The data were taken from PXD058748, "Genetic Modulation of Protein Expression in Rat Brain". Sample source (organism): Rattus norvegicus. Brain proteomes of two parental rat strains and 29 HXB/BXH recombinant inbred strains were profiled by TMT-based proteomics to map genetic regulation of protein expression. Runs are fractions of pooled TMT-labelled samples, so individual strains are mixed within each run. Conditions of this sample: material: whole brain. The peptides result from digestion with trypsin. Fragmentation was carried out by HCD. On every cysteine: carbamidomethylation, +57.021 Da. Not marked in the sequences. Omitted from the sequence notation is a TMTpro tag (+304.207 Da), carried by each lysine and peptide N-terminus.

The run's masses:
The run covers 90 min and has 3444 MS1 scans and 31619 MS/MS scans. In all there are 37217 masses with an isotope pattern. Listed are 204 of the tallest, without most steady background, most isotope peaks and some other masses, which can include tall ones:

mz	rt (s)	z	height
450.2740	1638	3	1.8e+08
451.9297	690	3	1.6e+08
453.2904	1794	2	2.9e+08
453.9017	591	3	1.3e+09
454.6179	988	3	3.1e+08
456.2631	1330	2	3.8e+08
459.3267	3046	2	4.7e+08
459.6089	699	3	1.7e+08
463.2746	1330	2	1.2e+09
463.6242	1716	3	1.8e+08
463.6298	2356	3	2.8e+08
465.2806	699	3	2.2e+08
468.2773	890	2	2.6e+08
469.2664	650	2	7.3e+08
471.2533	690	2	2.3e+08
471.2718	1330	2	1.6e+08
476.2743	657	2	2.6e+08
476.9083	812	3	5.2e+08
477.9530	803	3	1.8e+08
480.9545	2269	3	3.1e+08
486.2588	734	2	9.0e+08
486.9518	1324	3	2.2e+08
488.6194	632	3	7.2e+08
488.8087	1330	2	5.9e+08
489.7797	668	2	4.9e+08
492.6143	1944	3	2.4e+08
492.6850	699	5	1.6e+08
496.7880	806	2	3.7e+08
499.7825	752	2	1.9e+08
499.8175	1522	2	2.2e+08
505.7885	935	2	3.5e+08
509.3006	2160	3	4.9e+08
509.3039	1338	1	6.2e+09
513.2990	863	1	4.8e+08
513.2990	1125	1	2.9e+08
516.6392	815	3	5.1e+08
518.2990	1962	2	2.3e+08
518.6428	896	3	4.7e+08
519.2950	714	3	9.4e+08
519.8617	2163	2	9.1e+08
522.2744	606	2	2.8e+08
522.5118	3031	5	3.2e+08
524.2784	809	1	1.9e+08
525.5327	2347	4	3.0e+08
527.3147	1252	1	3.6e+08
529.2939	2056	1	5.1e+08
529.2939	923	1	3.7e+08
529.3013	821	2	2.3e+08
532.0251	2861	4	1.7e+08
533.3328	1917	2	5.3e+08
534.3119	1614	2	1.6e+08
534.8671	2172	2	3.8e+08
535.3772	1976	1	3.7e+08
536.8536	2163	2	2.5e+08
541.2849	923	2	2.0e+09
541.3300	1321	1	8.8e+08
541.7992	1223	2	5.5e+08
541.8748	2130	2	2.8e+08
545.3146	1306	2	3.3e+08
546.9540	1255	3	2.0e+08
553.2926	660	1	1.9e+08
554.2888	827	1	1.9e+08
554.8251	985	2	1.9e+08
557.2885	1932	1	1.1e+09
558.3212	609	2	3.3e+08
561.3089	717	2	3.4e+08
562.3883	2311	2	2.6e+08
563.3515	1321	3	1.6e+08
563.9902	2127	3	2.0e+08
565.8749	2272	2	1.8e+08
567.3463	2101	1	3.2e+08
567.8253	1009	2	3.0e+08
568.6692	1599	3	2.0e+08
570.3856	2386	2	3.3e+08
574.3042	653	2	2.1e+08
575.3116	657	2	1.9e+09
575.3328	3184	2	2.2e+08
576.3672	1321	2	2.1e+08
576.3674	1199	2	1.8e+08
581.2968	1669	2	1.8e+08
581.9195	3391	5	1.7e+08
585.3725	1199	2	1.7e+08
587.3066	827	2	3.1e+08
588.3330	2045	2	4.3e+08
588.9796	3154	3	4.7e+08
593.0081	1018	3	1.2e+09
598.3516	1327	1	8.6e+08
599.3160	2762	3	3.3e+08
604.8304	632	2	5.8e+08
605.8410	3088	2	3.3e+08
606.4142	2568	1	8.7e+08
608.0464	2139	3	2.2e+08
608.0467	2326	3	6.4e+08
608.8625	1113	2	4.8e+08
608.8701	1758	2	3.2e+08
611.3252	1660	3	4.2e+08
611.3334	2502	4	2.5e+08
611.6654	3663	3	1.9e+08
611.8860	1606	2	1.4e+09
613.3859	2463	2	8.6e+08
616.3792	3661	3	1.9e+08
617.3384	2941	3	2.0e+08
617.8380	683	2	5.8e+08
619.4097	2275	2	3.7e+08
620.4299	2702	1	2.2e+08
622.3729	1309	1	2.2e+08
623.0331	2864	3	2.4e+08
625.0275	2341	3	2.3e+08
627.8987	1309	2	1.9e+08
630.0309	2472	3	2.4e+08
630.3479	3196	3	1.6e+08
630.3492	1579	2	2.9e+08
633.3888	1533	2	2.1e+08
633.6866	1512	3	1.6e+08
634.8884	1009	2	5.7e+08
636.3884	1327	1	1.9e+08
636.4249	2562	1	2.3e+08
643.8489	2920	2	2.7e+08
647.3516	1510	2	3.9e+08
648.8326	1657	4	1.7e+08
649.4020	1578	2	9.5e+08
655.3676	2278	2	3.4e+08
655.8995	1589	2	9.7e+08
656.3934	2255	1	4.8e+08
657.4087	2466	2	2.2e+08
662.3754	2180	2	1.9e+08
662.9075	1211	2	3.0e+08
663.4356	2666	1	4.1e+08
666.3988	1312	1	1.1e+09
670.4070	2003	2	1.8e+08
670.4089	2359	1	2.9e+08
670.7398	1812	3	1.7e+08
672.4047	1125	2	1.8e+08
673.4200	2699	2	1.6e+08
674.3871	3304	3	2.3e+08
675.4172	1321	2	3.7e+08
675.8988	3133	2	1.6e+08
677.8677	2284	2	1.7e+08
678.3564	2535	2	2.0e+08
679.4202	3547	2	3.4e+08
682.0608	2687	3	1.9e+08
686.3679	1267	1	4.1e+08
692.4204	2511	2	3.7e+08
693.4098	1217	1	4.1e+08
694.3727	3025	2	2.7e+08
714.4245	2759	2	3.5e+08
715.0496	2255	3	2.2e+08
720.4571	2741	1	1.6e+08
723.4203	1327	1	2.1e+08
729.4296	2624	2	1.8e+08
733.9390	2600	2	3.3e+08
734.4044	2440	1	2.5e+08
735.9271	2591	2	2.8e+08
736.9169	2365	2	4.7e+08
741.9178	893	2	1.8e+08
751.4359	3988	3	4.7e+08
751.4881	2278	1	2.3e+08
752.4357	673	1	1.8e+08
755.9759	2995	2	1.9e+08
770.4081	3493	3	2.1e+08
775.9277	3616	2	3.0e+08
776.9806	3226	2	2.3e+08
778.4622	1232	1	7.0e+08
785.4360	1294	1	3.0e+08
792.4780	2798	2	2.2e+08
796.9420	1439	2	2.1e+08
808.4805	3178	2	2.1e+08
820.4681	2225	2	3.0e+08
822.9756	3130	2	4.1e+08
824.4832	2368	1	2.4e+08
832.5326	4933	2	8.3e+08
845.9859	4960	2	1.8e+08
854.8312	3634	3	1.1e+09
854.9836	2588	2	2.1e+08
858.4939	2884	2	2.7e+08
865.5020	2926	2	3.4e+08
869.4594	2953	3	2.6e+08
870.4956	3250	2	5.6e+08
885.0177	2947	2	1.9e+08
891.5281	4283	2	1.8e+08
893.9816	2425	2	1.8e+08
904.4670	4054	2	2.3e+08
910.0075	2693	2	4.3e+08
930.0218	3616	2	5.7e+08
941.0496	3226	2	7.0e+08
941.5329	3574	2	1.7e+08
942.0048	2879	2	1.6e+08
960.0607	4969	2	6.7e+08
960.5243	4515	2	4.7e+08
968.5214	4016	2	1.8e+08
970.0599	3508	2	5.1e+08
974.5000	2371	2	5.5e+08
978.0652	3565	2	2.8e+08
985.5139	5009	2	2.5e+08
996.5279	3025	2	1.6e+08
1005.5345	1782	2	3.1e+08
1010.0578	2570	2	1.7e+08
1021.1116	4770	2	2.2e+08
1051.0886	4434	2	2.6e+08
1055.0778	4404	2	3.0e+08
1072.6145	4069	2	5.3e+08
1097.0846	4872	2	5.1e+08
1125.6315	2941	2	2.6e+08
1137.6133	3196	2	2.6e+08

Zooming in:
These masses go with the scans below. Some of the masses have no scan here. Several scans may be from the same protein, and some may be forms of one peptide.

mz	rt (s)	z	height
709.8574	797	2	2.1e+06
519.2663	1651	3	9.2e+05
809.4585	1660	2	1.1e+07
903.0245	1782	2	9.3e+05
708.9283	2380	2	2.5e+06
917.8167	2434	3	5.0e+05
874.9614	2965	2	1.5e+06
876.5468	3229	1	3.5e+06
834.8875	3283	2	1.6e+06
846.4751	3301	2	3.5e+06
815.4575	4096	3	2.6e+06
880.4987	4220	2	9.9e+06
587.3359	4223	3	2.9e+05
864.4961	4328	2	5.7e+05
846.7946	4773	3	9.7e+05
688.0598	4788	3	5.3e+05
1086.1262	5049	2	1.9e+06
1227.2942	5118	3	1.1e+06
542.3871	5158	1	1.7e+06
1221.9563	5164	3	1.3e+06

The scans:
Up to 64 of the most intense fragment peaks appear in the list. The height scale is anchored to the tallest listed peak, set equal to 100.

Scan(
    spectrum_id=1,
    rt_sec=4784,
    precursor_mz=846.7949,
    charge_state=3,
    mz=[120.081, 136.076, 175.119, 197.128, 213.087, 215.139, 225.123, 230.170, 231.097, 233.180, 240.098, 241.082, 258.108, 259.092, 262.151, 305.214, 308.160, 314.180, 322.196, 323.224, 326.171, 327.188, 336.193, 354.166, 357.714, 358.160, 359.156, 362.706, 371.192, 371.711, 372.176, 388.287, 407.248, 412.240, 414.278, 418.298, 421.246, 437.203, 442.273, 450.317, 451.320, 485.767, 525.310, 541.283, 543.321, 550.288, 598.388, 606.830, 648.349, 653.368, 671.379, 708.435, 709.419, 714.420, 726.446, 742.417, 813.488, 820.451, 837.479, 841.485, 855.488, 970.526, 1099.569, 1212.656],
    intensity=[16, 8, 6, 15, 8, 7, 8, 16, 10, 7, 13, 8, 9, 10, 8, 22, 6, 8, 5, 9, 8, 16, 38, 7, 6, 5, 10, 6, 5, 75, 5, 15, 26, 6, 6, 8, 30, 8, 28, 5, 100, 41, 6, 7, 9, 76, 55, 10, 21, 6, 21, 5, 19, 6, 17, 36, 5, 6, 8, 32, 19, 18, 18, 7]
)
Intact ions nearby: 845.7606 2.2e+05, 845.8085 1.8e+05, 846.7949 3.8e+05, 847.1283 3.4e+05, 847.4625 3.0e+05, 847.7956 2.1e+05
Ion assignments: y1 451.320, y2 598.388, y3 726.446, y4 855.488, b1 442.273, b2 543.321, b3 671.379, b3++ 336.193, b4 742.417, b4++ 371.711, b5 841.485, b5++ 421.246, b6 970.526, b6++ 485.767, b7 1099.569, b7++ 550.288, b8 1212.656, b8++ 606.830, y3-H2O 708.435, y3-NH3 709.419, y4-H2O 837.479, b2-H2O 525.310, b3-H2O 653.368, b3-H2O++ 327.188, b4-H2O++ 362.706, b5-H2O++ 412.240, b7-H2O++ 541.283, b9-H2O++ 648.349, a1 414.278, a4 714.420, a5 813.488, LT-H2O internal 197.128, TE-H2O internal 213.087, LT internal 215.139, TE internal 231.097, EQ-H2O internal 240.098, EE-H2O internal 241.082, EQ internal 258.108, EE internal 259.092, EEL-H2O internal 354.166, VEE internal 358.160, TEQ internal 359.156, EQL internal 371.192, EEL internal 372.176, imm(F) 120.081, intact tag 305.214
Best candidate: HTQAVEELTEQLEQFK (very high)
Source protein: Myosin heavy chain 11 (Myh11, A0A8I5ZNN9)

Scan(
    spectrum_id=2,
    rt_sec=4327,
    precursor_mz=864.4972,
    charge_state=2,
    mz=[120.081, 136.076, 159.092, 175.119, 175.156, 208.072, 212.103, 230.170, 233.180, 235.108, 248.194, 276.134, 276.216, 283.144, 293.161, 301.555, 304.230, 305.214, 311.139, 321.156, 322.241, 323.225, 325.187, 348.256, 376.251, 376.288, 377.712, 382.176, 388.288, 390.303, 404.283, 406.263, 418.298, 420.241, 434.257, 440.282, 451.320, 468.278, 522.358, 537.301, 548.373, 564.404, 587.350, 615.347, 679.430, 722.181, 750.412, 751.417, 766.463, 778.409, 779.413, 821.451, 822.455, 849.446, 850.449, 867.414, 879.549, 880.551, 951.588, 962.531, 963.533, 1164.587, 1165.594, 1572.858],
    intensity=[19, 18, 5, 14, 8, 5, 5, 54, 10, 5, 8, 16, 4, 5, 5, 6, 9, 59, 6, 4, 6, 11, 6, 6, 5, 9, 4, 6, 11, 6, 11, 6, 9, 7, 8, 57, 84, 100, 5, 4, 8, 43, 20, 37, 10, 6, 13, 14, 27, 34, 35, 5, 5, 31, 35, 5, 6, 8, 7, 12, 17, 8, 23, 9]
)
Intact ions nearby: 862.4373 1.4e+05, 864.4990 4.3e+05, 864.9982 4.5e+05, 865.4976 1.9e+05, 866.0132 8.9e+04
Ion assignments: y1 451.320, y2 564.404, y3 679.430, y4 766.463, y5 879.549, b1 468.278, b2 615.347, b3 778.409, b4 849.446, b5 962.531, b7 1164.587, a2 587.350, a3 750.412, a4 821.451, YA internal 235.108, FY-CO internal 283.144, FY internal 311.139, FYA internal 382.176, imm(F) 120.081, imm(Y) 136.076, intact tag 305.214, b3 isotope 779.413
Best candidate: YFYAISDIK (very high)
Source protein: Netrin-G1 (Ntng1, A6HV45)

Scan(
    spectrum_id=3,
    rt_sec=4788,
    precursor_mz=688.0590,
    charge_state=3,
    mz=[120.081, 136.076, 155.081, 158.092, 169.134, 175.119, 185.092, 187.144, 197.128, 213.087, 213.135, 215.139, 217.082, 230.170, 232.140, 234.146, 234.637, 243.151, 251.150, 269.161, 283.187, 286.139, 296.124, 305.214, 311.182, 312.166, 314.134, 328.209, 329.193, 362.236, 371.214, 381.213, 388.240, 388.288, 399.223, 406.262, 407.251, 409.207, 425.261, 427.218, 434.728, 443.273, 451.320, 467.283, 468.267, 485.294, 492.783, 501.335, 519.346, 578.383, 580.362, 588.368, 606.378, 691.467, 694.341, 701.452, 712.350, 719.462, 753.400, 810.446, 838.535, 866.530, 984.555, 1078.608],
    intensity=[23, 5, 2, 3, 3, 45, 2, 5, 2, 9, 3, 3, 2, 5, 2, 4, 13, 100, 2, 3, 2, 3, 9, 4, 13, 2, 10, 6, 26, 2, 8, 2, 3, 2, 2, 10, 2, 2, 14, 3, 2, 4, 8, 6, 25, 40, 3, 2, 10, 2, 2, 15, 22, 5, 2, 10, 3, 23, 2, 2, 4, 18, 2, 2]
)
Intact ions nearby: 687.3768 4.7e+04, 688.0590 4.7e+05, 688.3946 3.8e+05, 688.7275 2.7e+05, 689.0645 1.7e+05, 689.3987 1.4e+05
Ion assignments: y1 175.119, y3 388.240, y4 485.294, y4++ 243.151, y9 984.555, y9++ 492.783, b1 406.262, b2 519.346, b3 606.378, b4 719.462, b5 866.530, b7 1078.608, y1-NH3 158.092, y3-NH3 371.214, y4-H2O 467.283, y4-NH3 468.267, y4-NH3++ 234.637, y7-NH3 753.400, b2-H2O 501.335, b3-H2O 588.368, b4-H2O 701.452, a3 578.383, a4 691.467, a5 838.535, PG internal 155.081, PD-CO internal 185.092, TL-CO internal 187.144, TL-H2O internal 197.128, PD internal 213.087, TL internal 215.139, DT internal 217.082, LGD internal 286.139, PDT-H2O internal 296.124, PGR internal 311.182, PDT internal 314.134, LLGD internal 399.223, PDTL internal 427.218, imm(F) 120.081, intact tag 305.214
Best candidate: TLSLFPDTLLGDPGRR (very high)
Source protein: Potassium voltage-gated channel subfamily A member 6 (Kcna6, P17659)

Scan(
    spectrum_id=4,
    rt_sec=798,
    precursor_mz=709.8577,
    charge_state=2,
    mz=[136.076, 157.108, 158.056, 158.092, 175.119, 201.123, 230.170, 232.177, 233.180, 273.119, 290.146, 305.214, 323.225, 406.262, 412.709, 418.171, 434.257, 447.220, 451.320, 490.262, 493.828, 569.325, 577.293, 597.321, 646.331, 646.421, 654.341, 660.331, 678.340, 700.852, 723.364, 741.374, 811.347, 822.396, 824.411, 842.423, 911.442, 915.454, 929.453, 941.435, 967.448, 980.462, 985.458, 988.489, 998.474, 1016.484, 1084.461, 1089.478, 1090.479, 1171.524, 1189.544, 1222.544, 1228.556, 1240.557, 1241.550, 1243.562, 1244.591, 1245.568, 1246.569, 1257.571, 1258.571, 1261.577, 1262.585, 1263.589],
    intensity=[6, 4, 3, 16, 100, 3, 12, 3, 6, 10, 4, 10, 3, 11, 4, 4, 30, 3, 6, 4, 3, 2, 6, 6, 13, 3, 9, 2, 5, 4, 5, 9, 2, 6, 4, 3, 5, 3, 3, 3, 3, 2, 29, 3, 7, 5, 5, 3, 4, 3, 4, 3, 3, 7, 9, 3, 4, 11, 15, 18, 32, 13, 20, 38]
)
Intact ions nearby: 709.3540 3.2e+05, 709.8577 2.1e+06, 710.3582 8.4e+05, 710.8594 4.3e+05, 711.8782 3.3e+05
Ion assignments: y1 175.119, y2 290.146, y4 490.262, y5 577.293, y6 678.340, y8 822.396, y9 985.458, b1 434.257, b2 597.321, b3 654.341, b4 741.374, b5 842.423, b6 929.453, b7 1016.484, b9 1244.591, y1-H2O 157.108, y1-NH3 158.092, y2-NH3 273.119, y6-H2O 660.331, y9-H2O 967.448, b4-H2O 723.364, b5-H2O 824.411, b6-H2O 911.442, b7-H2O 998.474, a1 406.262, a2 569.325, a7 988.489, prec-H2O++ 700.852, SI internal 201.123, imm(Y) 136.076, intact tag 305.214
Best candidate: EYGSTSSIDR (very high)
Source protein: Signal-induced proliferation-associated 1-like protein 2 (Sipa1l2, Q5JCS6)

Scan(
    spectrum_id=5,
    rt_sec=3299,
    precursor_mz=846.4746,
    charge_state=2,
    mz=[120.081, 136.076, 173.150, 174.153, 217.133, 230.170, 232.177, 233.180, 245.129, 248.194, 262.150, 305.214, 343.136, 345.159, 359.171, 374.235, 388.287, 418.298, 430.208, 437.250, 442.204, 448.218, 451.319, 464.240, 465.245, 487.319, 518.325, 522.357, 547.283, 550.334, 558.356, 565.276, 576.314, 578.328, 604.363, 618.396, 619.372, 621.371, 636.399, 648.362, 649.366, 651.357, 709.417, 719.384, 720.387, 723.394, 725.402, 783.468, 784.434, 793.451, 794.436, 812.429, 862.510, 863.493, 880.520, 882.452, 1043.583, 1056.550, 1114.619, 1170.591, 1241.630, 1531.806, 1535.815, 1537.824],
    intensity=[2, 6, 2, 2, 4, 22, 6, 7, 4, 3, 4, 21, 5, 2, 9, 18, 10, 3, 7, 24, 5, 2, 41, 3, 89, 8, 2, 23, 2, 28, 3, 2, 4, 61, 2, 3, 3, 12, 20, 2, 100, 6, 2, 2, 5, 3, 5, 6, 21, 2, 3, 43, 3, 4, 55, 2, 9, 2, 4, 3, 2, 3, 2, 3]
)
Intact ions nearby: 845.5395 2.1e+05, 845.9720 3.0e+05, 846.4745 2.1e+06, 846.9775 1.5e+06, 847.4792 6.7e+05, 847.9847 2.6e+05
Ion assignments: y1 451.319, y2 522.357, y3 636.399, y4 783.468, y5 880.520, y6 1043.583, y7 1114.619, b1 465.245, b2 578.328, b3 649.366, b4 812.429, b6 1056.550, b7 1170.591, b8 1241.630, y3-NH3 619.372, y5-NH3 863.493, a1 437.250, a2 550.334, a3 621.371, a4 784.434, PF-CO internal 217.133, PF internal 245.129, PFN internal 359.171, PFNA internal 430.208, imm(F) 120.081, imm(Y) 136.076, intact tag 305.214
Best candidate: CIAYPFNAK (very high)
Source protein: Calcium-dependent secretion activator 1 (Cadps, Q62717)

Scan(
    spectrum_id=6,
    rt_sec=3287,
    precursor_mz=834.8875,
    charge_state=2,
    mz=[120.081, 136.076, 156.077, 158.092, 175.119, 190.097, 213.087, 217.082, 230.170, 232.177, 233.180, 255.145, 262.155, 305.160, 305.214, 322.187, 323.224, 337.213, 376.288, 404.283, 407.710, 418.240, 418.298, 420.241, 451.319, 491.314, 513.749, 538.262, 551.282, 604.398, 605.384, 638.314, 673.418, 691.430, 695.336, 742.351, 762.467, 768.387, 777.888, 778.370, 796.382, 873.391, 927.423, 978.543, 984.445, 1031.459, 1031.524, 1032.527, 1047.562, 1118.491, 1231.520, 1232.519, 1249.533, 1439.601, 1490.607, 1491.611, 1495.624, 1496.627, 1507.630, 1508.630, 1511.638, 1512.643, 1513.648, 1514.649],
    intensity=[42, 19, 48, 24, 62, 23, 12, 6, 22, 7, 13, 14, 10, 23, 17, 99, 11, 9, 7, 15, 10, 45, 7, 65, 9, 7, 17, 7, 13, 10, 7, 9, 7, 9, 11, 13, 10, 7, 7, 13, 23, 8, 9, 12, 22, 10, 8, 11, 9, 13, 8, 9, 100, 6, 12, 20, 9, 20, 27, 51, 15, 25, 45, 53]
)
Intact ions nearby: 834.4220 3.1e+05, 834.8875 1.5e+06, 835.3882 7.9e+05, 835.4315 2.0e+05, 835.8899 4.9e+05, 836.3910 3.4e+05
Ion assignments: y1 175.119, y2 322.187, y4 538.262, y6 742.351, y7 873.391, y9 1031.459, y10 1118.491, y11 1249.533, b1 420.241, b2 551.282, b3 638.314, b4 695.336, b5 796.382, b6 927.423, b7 984.445, y1-NH3 158.092, y2-NH3 305.160, y11-H2O 1231.520, b5-H2O 778.370, a5 768.387, SE internal 217.082, imm(F) 120.081, intact tag 305.214, y11-H2O isotope 1232.519
Best candidate: DMSGTMGFSEFR (very high)
Source protein: Sorcin (Sri, A0ABK0LNI2)

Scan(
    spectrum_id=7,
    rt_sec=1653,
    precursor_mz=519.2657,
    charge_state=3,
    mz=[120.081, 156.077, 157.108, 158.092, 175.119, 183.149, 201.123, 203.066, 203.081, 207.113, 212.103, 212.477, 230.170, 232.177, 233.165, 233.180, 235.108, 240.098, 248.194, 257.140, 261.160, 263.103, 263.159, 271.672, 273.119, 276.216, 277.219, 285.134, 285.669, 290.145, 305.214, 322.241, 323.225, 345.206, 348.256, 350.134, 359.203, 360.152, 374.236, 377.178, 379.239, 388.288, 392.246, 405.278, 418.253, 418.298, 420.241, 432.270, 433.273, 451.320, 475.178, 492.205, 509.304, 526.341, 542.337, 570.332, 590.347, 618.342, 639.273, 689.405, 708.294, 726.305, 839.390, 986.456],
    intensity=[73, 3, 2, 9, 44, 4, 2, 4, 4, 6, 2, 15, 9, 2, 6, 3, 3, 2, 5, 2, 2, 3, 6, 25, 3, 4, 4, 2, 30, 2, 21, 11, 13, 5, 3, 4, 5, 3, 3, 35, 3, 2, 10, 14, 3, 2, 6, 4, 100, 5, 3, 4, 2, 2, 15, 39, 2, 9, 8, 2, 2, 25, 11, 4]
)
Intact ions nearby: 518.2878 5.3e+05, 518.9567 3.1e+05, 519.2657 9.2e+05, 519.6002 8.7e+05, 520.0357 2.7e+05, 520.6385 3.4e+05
Ion assignments: y1 175.119, y2 290.145, y3 377.178, y4 492.205, y5 639.273, y6 726.305, y7 839.390, y8 986.456, b1 433.273, b2 570.332, b2++ 285.669, b3++ 359.203, y1-H2O 157.108, y1-NH3 158.092, y2-NH3 273.119, y3-NH3 360.152, y4-NH3 475.178, y6-H2O 708.294, a1 405.278, a2 542.337, a3 689.405, IS internal 201.123, DS internal 203.066, SF-CO internal 207.113, FI-CO internal 233.165, SF internal 235.108, HF-CO internal 257.140, FI internal 261.160, FD internal 263.103, HF internal 285.134, SFD internal 350.134, imm(F) 120.081, intact tag 305.214
Best candidate: QHFISFDSDR (very high)
Source protein: Sorcin (Sri, A0ABK0LNI2)

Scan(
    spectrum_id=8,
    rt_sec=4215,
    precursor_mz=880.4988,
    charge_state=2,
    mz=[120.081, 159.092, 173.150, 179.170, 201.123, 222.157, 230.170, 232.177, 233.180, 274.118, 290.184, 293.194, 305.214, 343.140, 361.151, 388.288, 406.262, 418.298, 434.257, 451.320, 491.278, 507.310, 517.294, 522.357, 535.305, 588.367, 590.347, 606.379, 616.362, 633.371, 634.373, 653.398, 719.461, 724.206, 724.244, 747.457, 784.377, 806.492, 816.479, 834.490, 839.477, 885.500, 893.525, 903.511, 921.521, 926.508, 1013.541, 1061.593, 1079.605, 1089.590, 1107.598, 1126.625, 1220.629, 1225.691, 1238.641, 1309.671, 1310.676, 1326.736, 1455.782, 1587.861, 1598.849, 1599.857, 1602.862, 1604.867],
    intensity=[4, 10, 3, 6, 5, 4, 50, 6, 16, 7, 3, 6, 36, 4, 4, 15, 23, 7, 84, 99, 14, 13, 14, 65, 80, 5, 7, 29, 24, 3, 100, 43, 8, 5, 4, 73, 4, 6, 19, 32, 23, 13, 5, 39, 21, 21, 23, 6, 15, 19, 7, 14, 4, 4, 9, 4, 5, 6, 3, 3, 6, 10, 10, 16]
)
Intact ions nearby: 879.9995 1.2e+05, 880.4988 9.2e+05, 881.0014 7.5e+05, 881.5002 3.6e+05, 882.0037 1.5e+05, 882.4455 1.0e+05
Ion assignments: y1 451.320, y2 522.357, y3 653.398, y4 839.477, y5 926.508, y6 1013.541, y7 1126.625, y8 1225.691, y9 1326.736, b1 434.257, b2 535.305, b3 634.373, b4 747.457, b5 834.490, b6 921.521, b7 1107.598, b8 1238.641, b9 1309.671, b2-H2O 517.294, b3-H2O 616.362, b5-H2O 816.479, b6-H2O 903.511, b7-H2O 1089.590, b8-H2O 1220.629, a1 406.262, a2 507.310, a3 606.379, a4 719.461, a5 806.492, a6 893.525, a7 1079.605, TV internal 201.123, SW internal 274.118, SSW-H2O internal 343.140, SSW internal 361.151, imm(W) 159.092, intact tag 305.214, b9 isotope 1310.676
Best candidate: ETVLSSWMAK (very high)
Source protein: Calcium-dependent secretion activator 1 (Cadps, Q62717)

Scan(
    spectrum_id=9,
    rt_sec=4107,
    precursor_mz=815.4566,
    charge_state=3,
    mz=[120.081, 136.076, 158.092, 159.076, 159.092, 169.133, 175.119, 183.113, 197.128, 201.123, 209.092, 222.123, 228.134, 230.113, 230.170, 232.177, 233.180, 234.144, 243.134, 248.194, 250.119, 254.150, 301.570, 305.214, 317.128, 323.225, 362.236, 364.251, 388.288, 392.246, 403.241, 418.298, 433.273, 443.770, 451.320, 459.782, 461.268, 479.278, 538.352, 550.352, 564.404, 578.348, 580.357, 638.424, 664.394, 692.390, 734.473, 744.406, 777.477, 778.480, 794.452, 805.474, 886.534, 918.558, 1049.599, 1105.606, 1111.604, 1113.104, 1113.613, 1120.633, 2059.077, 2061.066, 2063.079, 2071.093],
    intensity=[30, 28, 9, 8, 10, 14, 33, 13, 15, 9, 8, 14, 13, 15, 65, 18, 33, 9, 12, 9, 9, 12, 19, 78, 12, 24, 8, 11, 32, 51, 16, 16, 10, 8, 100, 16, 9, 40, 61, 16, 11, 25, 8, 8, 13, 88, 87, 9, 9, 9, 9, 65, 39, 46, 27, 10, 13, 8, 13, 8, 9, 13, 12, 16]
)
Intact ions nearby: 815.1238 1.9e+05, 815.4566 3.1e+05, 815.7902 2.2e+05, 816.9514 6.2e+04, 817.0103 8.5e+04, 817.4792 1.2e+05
Ion assignments: y1 451.320, y2 538.352, y4 734.473, b1 392.246, b2 479.278, b3 578.348, b4 692.390, b5 805.474, b6 918.558, b7 1049.599, b8 1120.633, b2-H2O 461.268, a1 364.251, a3 550.352, a4 664.394, a5 777.477, PV-CO internal 169.133, PV internal 197.128, NL internal 228.134, LE internal 243.134, MAN internal 317.128, intact tag 305.214
Best candidate: SSVNLLMANLESM[Oxidation]PVSK (high)
Source protein: Calcium-dependent secretion activator 1 (Cadps, Q62717)

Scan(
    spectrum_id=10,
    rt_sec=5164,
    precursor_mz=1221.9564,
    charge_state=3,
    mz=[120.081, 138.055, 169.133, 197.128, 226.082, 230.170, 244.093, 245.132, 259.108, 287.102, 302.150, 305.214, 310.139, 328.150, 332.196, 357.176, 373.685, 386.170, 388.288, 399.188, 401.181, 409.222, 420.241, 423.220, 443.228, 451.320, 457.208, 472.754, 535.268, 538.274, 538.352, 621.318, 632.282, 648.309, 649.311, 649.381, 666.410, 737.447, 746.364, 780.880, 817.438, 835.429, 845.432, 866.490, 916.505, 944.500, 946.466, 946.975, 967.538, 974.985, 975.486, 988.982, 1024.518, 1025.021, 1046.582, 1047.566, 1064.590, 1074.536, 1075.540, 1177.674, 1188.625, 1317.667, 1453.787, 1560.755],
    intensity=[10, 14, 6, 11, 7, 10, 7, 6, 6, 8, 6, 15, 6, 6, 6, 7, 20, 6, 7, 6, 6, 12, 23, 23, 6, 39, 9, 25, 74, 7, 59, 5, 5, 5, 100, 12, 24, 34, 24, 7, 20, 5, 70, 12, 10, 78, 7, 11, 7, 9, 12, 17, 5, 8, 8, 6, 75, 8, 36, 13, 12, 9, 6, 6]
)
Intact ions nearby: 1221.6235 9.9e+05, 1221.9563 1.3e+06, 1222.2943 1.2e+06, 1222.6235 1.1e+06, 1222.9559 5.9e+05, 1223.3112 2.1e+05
Ion assignments: y1 451.320, y2 538.352, y3 666.410, y4 737.447, y5 866.490, y6 967.538, y7 1064.590, y8 1177.674, y10 1453.787, b1 420.241, b2 535.268, b3 649.311, b4 746.364, b5 845.432, b6 944.500, b7 1075.540, b8 1188.625, b9 1317.667, b11 1560.755, y3-NH3 649.381, y7-H2O 1046.582, y7-NH3 1047.566, b3-NH3 632.282, a3 621.318, a5 817.438, a6 916.505, PV-CO internal 169.133, PV internal 197.128, EN-H2O internal 226.082, EN internal 244.093, ML internal 245.132, PTE-H2O internal 310.139, PTE internal 328.150, LEN internal 357.176, PTEA internal 399.188, imm(F) 120.081, intact tag 305.214
Best candidate: DDNPVVMLENELM[Oxidation]YGVAFELPTEAQSK (very high)
Source protein: Pyruvate dehydrogenase E1 component subunit beta, mitochondrial (Pdhb, P49432)

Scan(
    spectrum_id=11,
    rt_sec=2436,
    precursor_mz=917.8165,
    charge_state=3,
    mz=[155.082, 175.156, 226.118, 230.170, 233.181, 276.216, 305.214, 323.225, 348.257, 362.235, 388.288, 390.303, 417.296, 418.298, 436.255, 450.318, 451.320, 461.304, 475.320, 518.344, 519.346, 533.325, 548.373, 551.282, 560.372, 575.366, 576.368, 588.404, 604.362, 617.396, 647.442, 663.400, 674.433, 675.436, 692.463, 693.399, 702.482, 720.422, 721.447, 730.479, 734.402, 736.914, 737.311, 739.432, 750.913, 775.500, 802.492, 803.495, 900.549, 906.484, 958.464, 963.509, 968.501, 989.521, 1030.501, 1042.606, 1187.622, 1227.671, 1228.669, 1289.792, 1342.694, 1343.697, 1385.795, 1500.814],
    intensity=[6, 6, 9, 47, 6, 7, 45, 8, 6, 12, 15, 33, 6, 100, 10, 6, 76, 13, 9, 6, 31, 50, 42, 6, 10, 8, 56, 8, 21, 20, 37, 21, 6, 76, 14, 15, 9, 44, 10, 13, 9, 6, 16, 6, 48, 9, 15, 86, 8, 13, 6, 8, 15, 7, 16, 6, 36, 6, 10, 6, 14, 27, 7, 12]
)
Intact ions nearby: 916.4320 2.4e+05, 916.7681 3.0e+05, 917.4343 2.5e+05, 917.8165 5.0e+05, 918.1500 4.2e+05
Ion assignments: y1 451.320, y3 663.400, y4 720.422, y6 906.484, b1 418.298, b2 533.325, b3 604.362, b7 1385.795, b7++ 693.399, b8 1500.814, b8++ 750.913, y7-CH4SO 989.521, y9-CH4SO 1187.622, a1 390.303, a3 576.368, KADD internal 734.402, intact tag 305.214
Best candidate: LDAYKADDPTM[Oxidation]GEGPDK (very high)
Source protein: Syntaxin-binding protein 1 (Stxbp1, P61765)

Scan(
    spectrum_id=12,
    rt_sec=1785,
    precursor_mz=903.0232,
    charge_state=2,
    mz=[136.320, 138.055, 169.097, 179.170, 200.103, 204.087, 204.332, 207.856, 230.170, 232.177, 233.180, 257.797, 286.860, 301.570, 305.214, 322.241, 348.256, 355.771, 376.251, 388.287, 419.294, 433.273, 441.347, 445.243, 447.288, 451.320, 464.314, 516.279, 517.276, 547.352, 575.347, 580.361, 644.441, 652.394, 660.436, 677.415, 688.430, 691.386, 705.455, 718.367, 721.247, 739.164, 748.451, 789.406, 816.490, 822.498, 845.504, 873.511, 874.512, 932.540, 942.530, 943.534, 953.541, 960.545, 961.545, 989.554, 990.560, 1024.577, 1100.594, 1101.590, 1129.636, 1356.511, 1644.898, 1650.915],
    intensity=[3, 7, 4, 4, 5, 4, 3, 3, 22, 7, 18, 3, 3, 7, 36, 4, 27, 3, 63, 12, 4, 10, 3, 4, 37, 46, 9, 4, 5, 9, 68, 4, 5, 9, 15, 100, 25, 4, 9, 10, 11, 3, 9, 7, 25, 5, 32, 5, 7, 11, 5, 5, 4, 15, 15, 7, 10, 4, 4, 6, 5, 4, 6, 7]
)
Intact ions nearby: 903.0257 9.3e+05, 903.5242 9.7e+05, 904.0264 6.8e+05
Ion assignments: y1 451.320, y2 580.361, y3 677.415, y4 748.451, y5 845.504, y6 932.540, y7 989.554, b1 376.251, b2 447.288, b3 575.347, b4 688.430, b5 816.490, b6 873.511, b7 960.545, y8-NH3 1100.594, b7-H2O 942.530, a1 348.256, a2 419.294, a3 547.352, a4 660.436, PA internal 169.097, AQ internal 200.103, intact tag 305.214, b7-H2O isotope 943.534, b7 isotope 961.545
Best candidate: AAQLQGSPAPEK (very high)
Source protein: Nuclear mitotic apparatus protein 1 (Numa1, F1LW91)

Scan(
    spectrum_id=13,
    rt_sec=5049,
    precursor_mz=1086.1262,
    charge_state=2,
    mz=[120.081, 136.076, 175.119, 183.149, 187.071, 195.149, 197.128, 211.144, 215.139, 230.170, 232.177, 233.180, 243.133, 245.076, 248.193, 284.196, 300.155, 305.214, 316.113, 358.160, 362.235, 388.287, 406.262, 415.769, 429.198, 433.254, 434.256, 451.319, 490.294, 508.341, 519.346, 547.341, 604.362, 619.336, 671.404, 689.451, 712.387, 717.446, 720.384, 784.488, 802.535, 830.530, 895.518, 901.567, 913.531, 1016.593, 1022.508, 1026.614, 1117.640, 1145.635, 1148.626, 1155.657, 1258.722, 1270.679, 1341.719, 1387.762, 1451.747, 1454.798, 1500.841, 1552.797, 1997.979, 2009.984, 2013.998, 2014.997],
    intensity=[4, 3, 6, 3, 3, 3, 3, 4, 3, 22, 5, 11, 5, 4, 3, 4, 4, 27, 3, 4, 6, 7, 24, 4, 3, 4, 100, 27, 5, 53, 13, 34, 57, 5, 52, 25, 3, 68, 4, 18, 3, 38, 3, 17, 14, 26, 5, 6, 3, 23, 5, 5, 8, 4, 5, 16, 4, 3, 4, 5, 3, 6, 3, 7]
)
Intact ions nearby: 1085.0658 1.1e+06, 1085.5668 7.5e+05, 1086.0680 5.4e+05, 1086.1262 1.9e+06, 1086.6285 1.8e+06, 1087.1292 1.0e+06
Ion assignments: y1 451.319, y2 508.341, y3 671.404, y4 784.488, y5 913.531, y6 1026.614, y7 1155.657, y8 1270.679, y9 1341.719, y10 1454.798, b1 434.256, b2 547.341, b3 604.362, b4 717.446, b5 830.530, b6 901.567, b7 1016.593, b8 1145.635, b9 1258.722, b10 1387.762, b11 1500.841, y5-H2O 895.518, a1 406.262, a2 519.346, a4 689.451, a5 802.535, a8 1117.640, AD internal 187.071, EI-CO internal 215.139, EI internal 243.133, DE internal 245.076, IGL internal 284.196, LAD internal 300.155, ADE internal 316.113, DEI internal 358.160, LADE internal 429.198, imm(Y) 136.076, intact tag 305.214
Best candidate: EIGLLADEIEIYGK (very high)
Source protein: Monofunctional C1-tetrahydrofolate synthase, mitochondrial (Mthfd1l, B2GUZ3)

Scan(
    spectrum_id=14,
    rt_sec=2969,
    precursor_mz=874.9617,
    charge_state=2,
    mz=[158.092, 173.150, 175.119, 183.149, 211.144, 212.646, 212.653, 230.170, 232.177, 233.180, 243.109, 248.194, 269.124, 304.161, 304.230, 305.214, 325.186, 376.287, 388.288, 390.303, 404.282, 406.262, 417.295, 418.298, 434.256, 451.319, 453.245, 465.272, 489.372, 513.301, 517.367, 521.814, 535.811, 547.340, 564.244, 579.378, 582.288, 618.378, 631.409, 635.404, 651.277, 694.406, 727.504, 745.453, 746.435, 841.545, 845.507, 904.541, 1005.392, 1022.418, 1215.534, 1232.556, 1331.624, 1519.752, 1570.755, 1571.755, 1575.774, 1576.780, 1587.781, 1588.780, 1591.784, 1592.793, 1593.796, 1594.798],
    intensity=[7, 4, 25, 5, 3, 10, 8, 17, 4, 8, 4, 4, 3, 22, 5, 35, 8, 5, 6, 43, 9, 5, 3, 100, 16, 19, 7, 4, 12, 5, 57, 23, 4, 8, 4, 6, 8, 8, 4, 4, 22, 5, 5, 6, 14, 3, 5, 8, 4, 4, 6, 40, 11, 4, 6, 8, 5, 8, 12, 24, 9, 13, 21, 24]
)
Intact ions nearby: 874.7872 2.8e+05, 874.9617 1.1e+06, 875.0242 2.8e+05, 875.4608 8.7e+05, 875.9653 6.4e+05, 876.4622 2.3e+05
Ion assignments: y1 175.119, y2 304.161, y4 564.244, y5 651.277, y8 1022.418, y10 1232.556, y11 1331.624, b1 418.298, b2 517.367, b4 727.504, b5 841.545, y1-NH3 158.092, y8-NH3 1005.392, y10-NH3 1215.534, a1 390.303, a2 489.372, PL-CO internal 183.149, PL internal 211.144, NQ internal 243.109, PLN internal 325.186, PLNQ internal 453.245, PLNQE internal 582.288, intact tag 305.214
Best candidate: LVPLNQESMEER (very high)
Source protein: Nuclear pore complex protein Nup93 (Nup93, Q66HC5)

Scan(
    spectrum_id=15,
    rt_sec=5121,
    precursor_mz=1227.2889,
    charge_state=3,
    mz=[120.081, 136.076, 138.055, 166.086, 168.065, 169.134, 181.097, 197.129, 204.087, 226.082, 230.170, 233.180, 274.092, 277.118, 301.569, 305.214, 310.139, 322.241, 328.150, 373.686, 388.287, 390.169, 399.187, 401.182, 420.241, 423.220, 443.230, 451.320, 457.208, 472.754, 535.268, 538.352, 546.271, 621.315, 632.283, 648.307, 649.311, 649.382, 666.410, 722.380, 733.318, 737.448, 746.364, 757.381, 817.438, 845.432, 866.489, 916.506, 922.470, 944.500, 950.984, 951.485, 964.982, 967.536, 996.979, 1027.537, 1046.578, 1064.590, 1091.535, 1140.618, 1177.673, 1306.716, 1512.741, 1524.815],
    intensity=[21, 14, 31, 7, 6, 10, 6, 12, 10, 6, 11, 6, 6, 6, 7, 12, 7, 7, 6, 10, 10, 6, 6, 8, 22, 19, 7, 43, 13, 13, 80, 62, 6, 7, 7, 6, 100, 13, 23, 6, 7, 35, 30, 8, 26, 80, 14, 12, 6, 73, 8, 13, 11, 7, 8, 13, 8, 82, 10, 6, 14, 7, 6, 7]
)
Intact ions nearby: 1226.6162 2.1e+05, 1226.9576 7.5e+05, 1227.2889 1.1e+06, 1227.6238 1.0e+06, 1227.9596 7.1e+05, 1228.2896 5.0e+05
Relative to scan 10, this peptide measures about 16.00 Da heavier. Shared peaks include scan 10's y1, y2, y3, y4, y5, y6, y7 and y8. Shifted by that mass: that scan's b7 to 1091.535.
Ion assignments: y1 451.320, y2 538.352, y3 666.410, y4 737.448, y5 866.489, y6 967.536, y7 1064.590, y8 1177.673, y9 1306.716, y11 1524.815, b1 420.241, b2 535.268, b3 649.311, b4 746.364, b5 845.432, b6 944.500, b7 1091.535, y3-NH3 649.382, y7-H2O 1046.578, b3-NH3 632.283, b7-CH4SO 1027.537, b8-CH4SO 1140.618, b11-CH4SO 1512.741, a3 621.315, a5 817.438, a6 916.506, PV-CO internal 169.134, PV internal 197.129, FE internal 277.118, PTE-H2O internal 310.139, PTE internal 328.150, M[Oxidation]LE internal 390.169, PTEA internal 399.187, PVVM[Oxidation] internal 443.230, imm(F) 120.081, imm(Y) 136.076, intact tag 305.214
Best candidate: DDNPVVM[Oxidation]LENELM[Oxidation]YGVAFELPTEAQSK (very high)
Source protein: Pyruvate dehydrogenase E1 component subunit beta, mitochondrial (Pdhb, P49432)

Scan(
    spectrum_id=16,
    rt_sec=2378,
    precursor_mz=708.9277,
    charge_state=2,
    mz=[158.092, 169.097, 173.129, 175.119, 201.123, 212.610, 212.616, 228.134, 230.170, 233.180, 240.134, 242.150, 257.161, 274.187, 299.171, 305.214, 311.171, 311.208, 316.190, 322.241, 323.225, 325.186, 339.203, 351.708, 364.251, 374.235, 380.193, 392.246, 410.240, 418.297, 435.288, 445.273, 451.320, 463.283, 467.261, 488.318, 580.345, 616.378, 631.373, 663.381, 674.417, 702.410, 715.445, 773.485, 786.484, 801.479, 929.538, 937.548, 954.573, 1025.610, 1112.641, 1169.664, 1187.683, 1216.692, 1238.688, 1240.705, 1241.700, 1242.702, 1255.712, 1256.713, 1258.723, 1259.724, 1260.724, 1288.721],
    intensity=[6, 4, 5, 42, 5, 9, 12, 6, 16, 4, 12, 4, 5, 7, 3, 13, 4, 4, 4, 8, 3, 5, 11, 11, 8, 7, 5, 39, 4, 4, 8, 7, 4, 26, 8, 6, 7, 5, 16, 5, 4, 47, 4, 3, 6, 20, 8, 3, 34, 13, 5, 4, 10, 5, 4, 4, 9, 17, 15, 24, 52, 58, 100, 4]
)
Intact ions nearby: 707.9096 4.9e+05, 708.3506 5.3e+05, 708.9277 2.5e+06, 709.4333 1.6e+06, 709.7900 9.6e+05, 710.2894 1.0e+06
Ion assignments: y1 175.119, y2 274.187, y4 488.318, y5 616.378, y6 715.445, y7 786.484, y9 954.573, y10 1025.610, b1 392.246, b2 463.283, b4 631.373, b5 702.410, b6 801.479, b7 929.538, y1-NH3 158.092, y2-NH3 257.161, y9-NH3 937.548, b2-H2O 445.273, a1 364.251, a2 435.288, a5 674.417, a6 773.485, APA internal 240.134, AAV internal 242.150, AVQ internal 299.171, APAA internal 311.171, PAAV internal 339.203, PAAVQ internal 467.261, PAAVQL internal 580.345, intact tag 305.214
Best candidate: SAPAAVQLTVR (very high)
Source protein: Pyruvate dehydrogenase E1 component subunit beta, mitochondrial (Pdhb, P49432)

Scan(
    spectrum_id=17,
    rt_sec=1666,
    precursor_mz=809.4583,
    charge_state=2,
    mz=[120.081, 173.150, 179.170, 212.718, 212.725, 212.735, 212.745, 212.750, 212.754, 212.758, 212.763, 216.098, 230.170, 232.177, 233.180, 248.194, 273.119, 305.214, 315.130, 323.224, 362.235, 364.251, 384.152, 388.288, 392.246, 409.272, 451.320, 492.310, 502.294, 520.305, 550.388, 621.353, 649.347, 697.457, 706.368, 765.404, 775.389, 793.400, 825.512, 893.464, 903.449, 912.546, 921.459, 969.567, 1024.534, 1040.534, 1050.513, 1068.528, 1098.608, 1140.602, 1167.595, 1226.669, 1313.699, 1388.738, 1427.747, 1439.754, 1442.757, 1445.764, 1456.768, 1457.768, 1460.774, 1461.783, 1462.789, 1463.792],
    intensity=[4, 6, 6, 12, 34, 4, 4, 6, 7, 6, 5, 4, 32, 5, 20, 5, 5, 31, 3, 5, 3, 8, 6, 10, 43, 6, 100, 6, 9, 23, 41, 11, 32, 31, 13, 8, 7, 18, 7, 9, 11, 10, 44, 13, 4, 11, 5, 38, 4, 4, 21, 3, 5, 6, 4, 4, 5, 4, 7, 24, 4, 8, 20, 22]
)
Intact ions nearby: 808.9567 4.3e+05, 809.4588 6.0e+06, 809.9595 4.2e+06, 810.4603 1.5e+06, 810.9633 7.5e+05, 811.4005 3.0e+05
Ion assignments: y1 451.320, y2 550.388, y3 697.457, y4 825.512, y5 912.546, y6 969.567, y7 1098.608, y8 1226.669, b1 392.246, b2 520.305, b3 649.347, b4 706.368, b5 793.400, b6 921.459, b7 1068.528, b8 1167.595, b2-H2O 502.294, b5-H2O 775.389, b6-H2O 903.449, b7-H2O 1050.513, a1 364.251, a2 492.310, a3 621.353, a5 765.404, a6 893.464, a7 1040.534, SQ internal 216.098, GSQ internal 273.119, QEG internal 315.130, imm(F) 120.081, intact tag 305.214
Best candidate: SQEGSQFVK (very high)
Source protein: Eukaryotic peptide chain release factor subunit 1 (Etf1, Q5U2Q7)

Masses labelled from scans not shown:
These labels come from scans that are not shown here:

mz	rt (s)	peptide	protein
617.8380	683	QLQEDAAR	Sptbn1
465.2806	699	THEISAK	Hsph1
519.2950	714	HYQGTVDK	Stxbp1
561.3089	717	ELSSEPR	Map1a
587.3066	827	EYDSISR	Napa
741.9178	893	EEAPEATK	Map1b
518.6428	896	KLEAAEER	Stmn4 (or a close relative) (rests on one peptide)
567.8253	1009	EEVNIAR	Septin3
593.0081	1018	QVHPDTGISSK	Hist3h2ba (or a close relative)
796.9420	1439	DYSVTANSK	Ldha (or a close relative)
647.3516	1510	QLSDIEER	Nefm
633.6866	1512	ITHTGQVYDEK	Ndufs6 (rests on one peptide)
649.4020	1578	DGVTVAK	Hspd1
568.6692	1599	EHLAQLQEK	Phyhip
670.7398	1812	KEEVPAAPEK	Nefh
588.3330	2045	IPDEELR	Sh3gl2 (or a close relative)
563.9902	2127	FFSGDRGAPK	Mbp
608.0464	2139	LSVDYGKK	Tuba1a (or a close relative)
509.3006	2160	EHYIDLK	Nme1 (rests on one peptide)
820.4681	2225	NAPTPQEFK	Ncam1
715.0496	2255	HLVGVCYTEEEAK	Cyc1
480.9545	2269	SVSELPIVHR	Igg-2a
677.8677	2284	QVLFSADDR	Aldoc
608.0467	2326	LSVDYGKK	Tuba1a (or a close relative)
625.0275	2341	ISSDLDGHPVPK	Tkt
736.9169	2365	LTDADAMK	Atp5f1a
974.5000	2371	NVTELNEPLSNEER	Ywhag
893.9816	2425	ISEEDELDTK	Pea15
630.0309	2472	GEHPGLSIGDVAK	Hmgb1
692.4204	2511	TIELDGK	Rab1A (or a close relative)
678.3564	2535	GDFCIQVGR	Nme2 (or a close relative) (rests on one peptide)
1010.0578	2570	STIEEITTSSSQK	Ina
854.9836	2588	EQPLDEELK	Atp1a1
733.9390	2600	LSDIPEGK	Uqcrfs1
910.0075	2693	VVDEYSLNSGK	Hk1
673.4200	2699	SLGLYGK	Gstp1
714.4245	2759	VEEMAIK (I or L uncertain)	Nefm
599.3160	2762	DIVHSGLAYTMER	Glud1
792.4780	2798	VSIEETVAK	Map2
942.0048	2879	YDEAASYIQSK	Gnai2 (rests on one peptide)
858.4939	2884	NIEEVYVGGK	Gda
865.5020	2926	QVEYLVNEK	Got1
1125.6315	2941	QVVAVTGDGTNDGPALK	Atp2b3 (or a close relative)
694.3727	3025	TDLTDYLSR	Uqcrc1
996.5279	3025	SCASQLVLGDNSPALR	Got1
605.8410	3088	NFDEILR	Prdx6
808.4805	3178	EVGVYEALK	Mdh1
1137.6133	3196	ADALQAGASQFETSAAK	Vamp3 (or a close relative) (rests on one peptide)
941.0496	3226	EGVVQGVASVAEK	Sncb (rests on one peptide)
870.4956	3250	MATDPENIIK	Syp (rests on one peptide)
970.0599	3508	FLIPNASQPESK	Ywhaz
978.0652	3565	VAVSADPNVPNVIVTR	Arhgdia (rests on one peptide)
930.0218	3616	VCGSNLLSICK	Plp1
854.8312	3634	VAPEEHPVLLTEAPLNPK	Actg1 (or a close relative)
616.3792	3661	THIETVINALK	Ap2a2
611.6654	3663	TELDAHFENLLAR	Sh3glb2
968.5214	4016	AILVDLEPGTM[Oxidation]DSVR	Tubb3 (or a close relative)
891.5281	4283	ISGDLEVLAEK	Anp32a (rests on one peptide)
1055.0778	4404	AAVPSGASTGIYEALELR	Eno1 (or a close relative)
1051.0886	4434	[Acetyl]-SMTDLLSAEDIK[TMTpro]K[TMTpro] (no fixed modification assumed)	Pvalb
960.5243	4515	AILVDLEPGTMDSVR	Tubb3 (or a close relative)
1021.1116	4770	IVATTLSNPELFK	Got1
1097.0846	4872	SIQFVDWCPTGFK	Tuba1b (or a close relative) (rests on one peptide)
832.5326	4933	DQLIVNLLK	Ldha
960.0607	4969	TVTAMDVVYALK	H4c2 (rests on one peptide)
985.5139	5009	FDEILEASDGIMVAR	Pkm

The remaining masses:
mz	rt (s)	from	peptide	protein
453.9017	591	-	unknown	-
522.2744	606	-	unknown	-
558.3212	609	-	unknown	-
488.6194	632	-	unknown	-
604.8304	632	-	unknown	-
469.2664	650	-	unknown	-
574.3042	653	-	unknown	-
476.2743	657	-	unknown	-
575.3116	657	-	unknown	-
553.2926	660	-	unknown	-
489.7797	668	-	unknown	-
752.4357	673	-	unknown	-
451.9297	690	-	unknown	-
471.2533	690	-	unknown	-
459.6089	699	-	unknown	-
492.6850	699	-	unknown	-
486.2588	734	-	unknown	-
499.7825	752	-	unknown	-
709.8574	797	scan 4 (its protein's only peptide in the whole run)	EYGSTSSIDR	Sipa1l2 (rests on one peptide)
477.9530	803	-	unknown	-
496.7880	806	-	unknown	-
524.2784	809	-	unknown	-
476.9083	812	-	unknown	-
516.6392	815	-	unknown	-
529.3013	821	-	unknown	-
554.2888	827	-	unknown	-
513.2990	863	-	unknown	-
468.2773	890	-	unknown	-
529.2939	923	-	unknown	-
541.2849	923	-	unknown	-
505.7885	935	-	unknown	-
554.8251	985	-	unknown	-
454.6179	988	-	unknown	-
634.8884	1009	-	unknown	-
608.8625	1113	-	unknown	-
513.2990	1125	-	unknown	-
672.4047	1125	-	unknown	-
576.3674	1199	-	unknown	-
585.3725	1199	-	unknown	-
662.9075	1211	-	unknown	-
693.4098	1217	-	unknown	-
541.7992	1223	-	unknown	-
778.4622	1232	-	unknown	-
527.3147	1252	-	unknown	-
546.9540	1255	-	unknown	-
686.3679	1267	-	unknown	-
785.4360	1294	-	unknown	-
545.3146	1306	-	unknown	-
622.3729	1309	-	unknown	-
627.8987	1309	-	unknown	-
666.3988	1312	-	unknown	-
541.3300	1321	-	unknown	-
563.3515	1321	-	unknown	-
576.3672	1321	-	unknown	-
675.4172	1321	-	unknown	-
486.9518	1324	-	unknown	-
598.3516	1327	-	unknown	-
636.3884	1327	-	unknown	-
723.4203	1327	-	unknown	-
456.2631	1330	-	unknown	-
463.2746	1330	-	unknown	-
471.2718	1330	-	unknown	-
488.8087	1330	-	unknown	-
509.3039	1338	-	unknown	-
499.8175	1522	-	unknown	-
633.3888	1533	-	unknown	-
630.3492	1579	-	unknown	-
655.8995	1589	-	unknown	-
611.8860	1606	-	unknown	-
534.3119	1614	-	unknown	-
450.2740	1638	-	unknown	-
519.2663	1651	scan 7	QHFISFDSDR	Sri
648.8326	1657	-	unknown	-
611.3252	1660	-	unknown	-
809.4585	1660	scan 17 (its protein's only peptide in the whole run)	SQEGSQFVK	Etf1 (rests on one peptide)
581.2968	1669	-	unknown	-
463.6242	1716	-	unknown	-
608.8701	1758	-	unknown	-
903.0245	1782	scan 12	AAQLQGSPAPEK	Numa1
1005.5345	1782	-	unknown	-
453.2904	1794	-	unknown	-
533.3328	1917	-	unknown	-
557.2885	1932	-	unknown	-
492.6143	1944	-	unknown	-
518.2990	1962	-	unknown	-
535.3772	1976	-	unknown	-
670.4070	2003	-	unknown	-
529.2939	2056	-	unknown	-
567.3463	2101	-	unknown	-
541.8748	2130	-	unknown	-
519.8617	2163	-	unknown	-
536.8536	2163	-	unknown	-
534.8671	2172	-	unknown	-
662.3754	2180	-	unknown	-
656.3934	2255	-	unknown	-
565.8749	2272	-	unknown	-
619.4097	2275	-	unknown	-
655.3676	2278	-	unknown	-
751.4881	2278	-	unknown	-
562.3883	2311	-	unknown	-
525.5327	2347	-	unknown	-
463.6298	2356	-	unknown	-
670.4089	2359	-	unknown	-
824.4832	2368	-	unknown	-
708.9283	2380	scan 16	SAPAAVQLTVR	Pdhb
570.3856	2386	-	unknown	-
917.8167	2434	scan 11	LDAYKADDPTM[Oxidation]GEGPDK	Stxbp1
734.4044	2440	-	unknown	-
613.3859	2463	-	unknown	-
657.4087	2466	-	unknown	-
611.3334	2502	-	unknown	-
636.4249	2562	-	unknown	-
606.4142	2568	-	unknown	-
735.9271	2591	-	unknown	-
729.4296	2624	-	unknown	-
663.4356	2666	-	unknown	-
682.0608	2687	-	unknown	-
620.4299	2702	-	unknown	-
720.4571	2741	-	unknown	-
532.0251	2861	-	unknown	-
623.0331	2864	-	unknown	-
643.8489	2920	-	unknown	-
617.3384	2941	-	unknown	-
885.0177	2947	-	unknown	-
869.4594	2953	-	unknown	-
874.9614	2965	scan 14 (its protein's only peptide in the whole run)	LVPLNQESMEER	Nup93 (rests on one peptide)
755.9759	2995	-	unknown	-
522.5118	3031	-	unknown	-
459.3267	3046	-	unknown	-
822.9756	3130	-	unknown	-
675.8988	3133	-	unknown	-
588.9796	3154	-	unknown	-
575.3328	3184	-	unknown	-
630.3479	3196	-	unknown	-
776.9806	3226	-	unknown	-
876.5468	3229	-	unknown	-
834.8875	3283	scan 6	DMSGTMGFSEFR	Sri
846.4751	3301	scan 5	CIAYPFNAK	Cadps
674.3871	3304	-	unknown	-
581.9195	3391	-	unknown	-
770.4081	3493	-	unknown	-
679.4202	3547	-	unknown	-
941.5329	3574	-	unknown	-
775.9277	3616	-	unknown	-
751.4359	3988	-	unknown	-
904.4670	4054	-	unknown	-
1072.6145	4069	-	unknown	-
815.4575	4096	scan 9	SSVNLLMANLESM[Oxidation]PVSK	Cadps
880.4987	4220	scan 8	ETVLSSWMAK	Cadps
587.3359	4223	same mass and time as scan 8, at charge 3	ETVLSSWMAK	Cadps
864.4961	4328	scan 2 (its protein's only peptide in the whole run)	YFYAISDIK	Ntng1 (rests on one peptide)
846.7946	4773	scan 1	HTQAVEELTEQLEQFK	Myh11
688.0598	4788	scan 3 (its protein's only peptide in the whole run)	TLSLFPDTLLGDPGRR	Kcna6 (rests on one peptide)
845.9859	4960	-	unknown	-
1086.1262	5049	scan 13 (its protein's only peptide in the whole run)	EIGLLADEIEIYGK	Mthfd1l (rests on one peptide)
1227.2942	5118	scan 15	DDNPVVM[Oxidation]LENELM[Oxidation]YGVAFELPTEAQSK	Pdhb
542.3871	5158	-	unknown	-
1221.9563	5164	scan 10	DDNPVVMLENELM[Oxidation]YGVAFELPTEAQSK	Pdhb

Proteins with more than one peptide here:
- Scans 5, 8 and 9: 3 peptides of Calcium-dependent secretion activator 1 (Cadps, Q62717). These scans cover residues 126-134, 229-238 and 343-359 of its 1289 residues.
- Scans 6 and 7: 2 peptides of Sorcin (Sri, A0ABK0LNI2). These scans cover residues 125-136 and 147-156 of its 235 residues.
- Scans 10, 15 and 16: 2 peptides of Pyruvate dehydrogenase E1 component subunit beta, mitochondrial (Pdhb, P49432). These scans cover residues 26-36 and 193-219 of its 359 residues.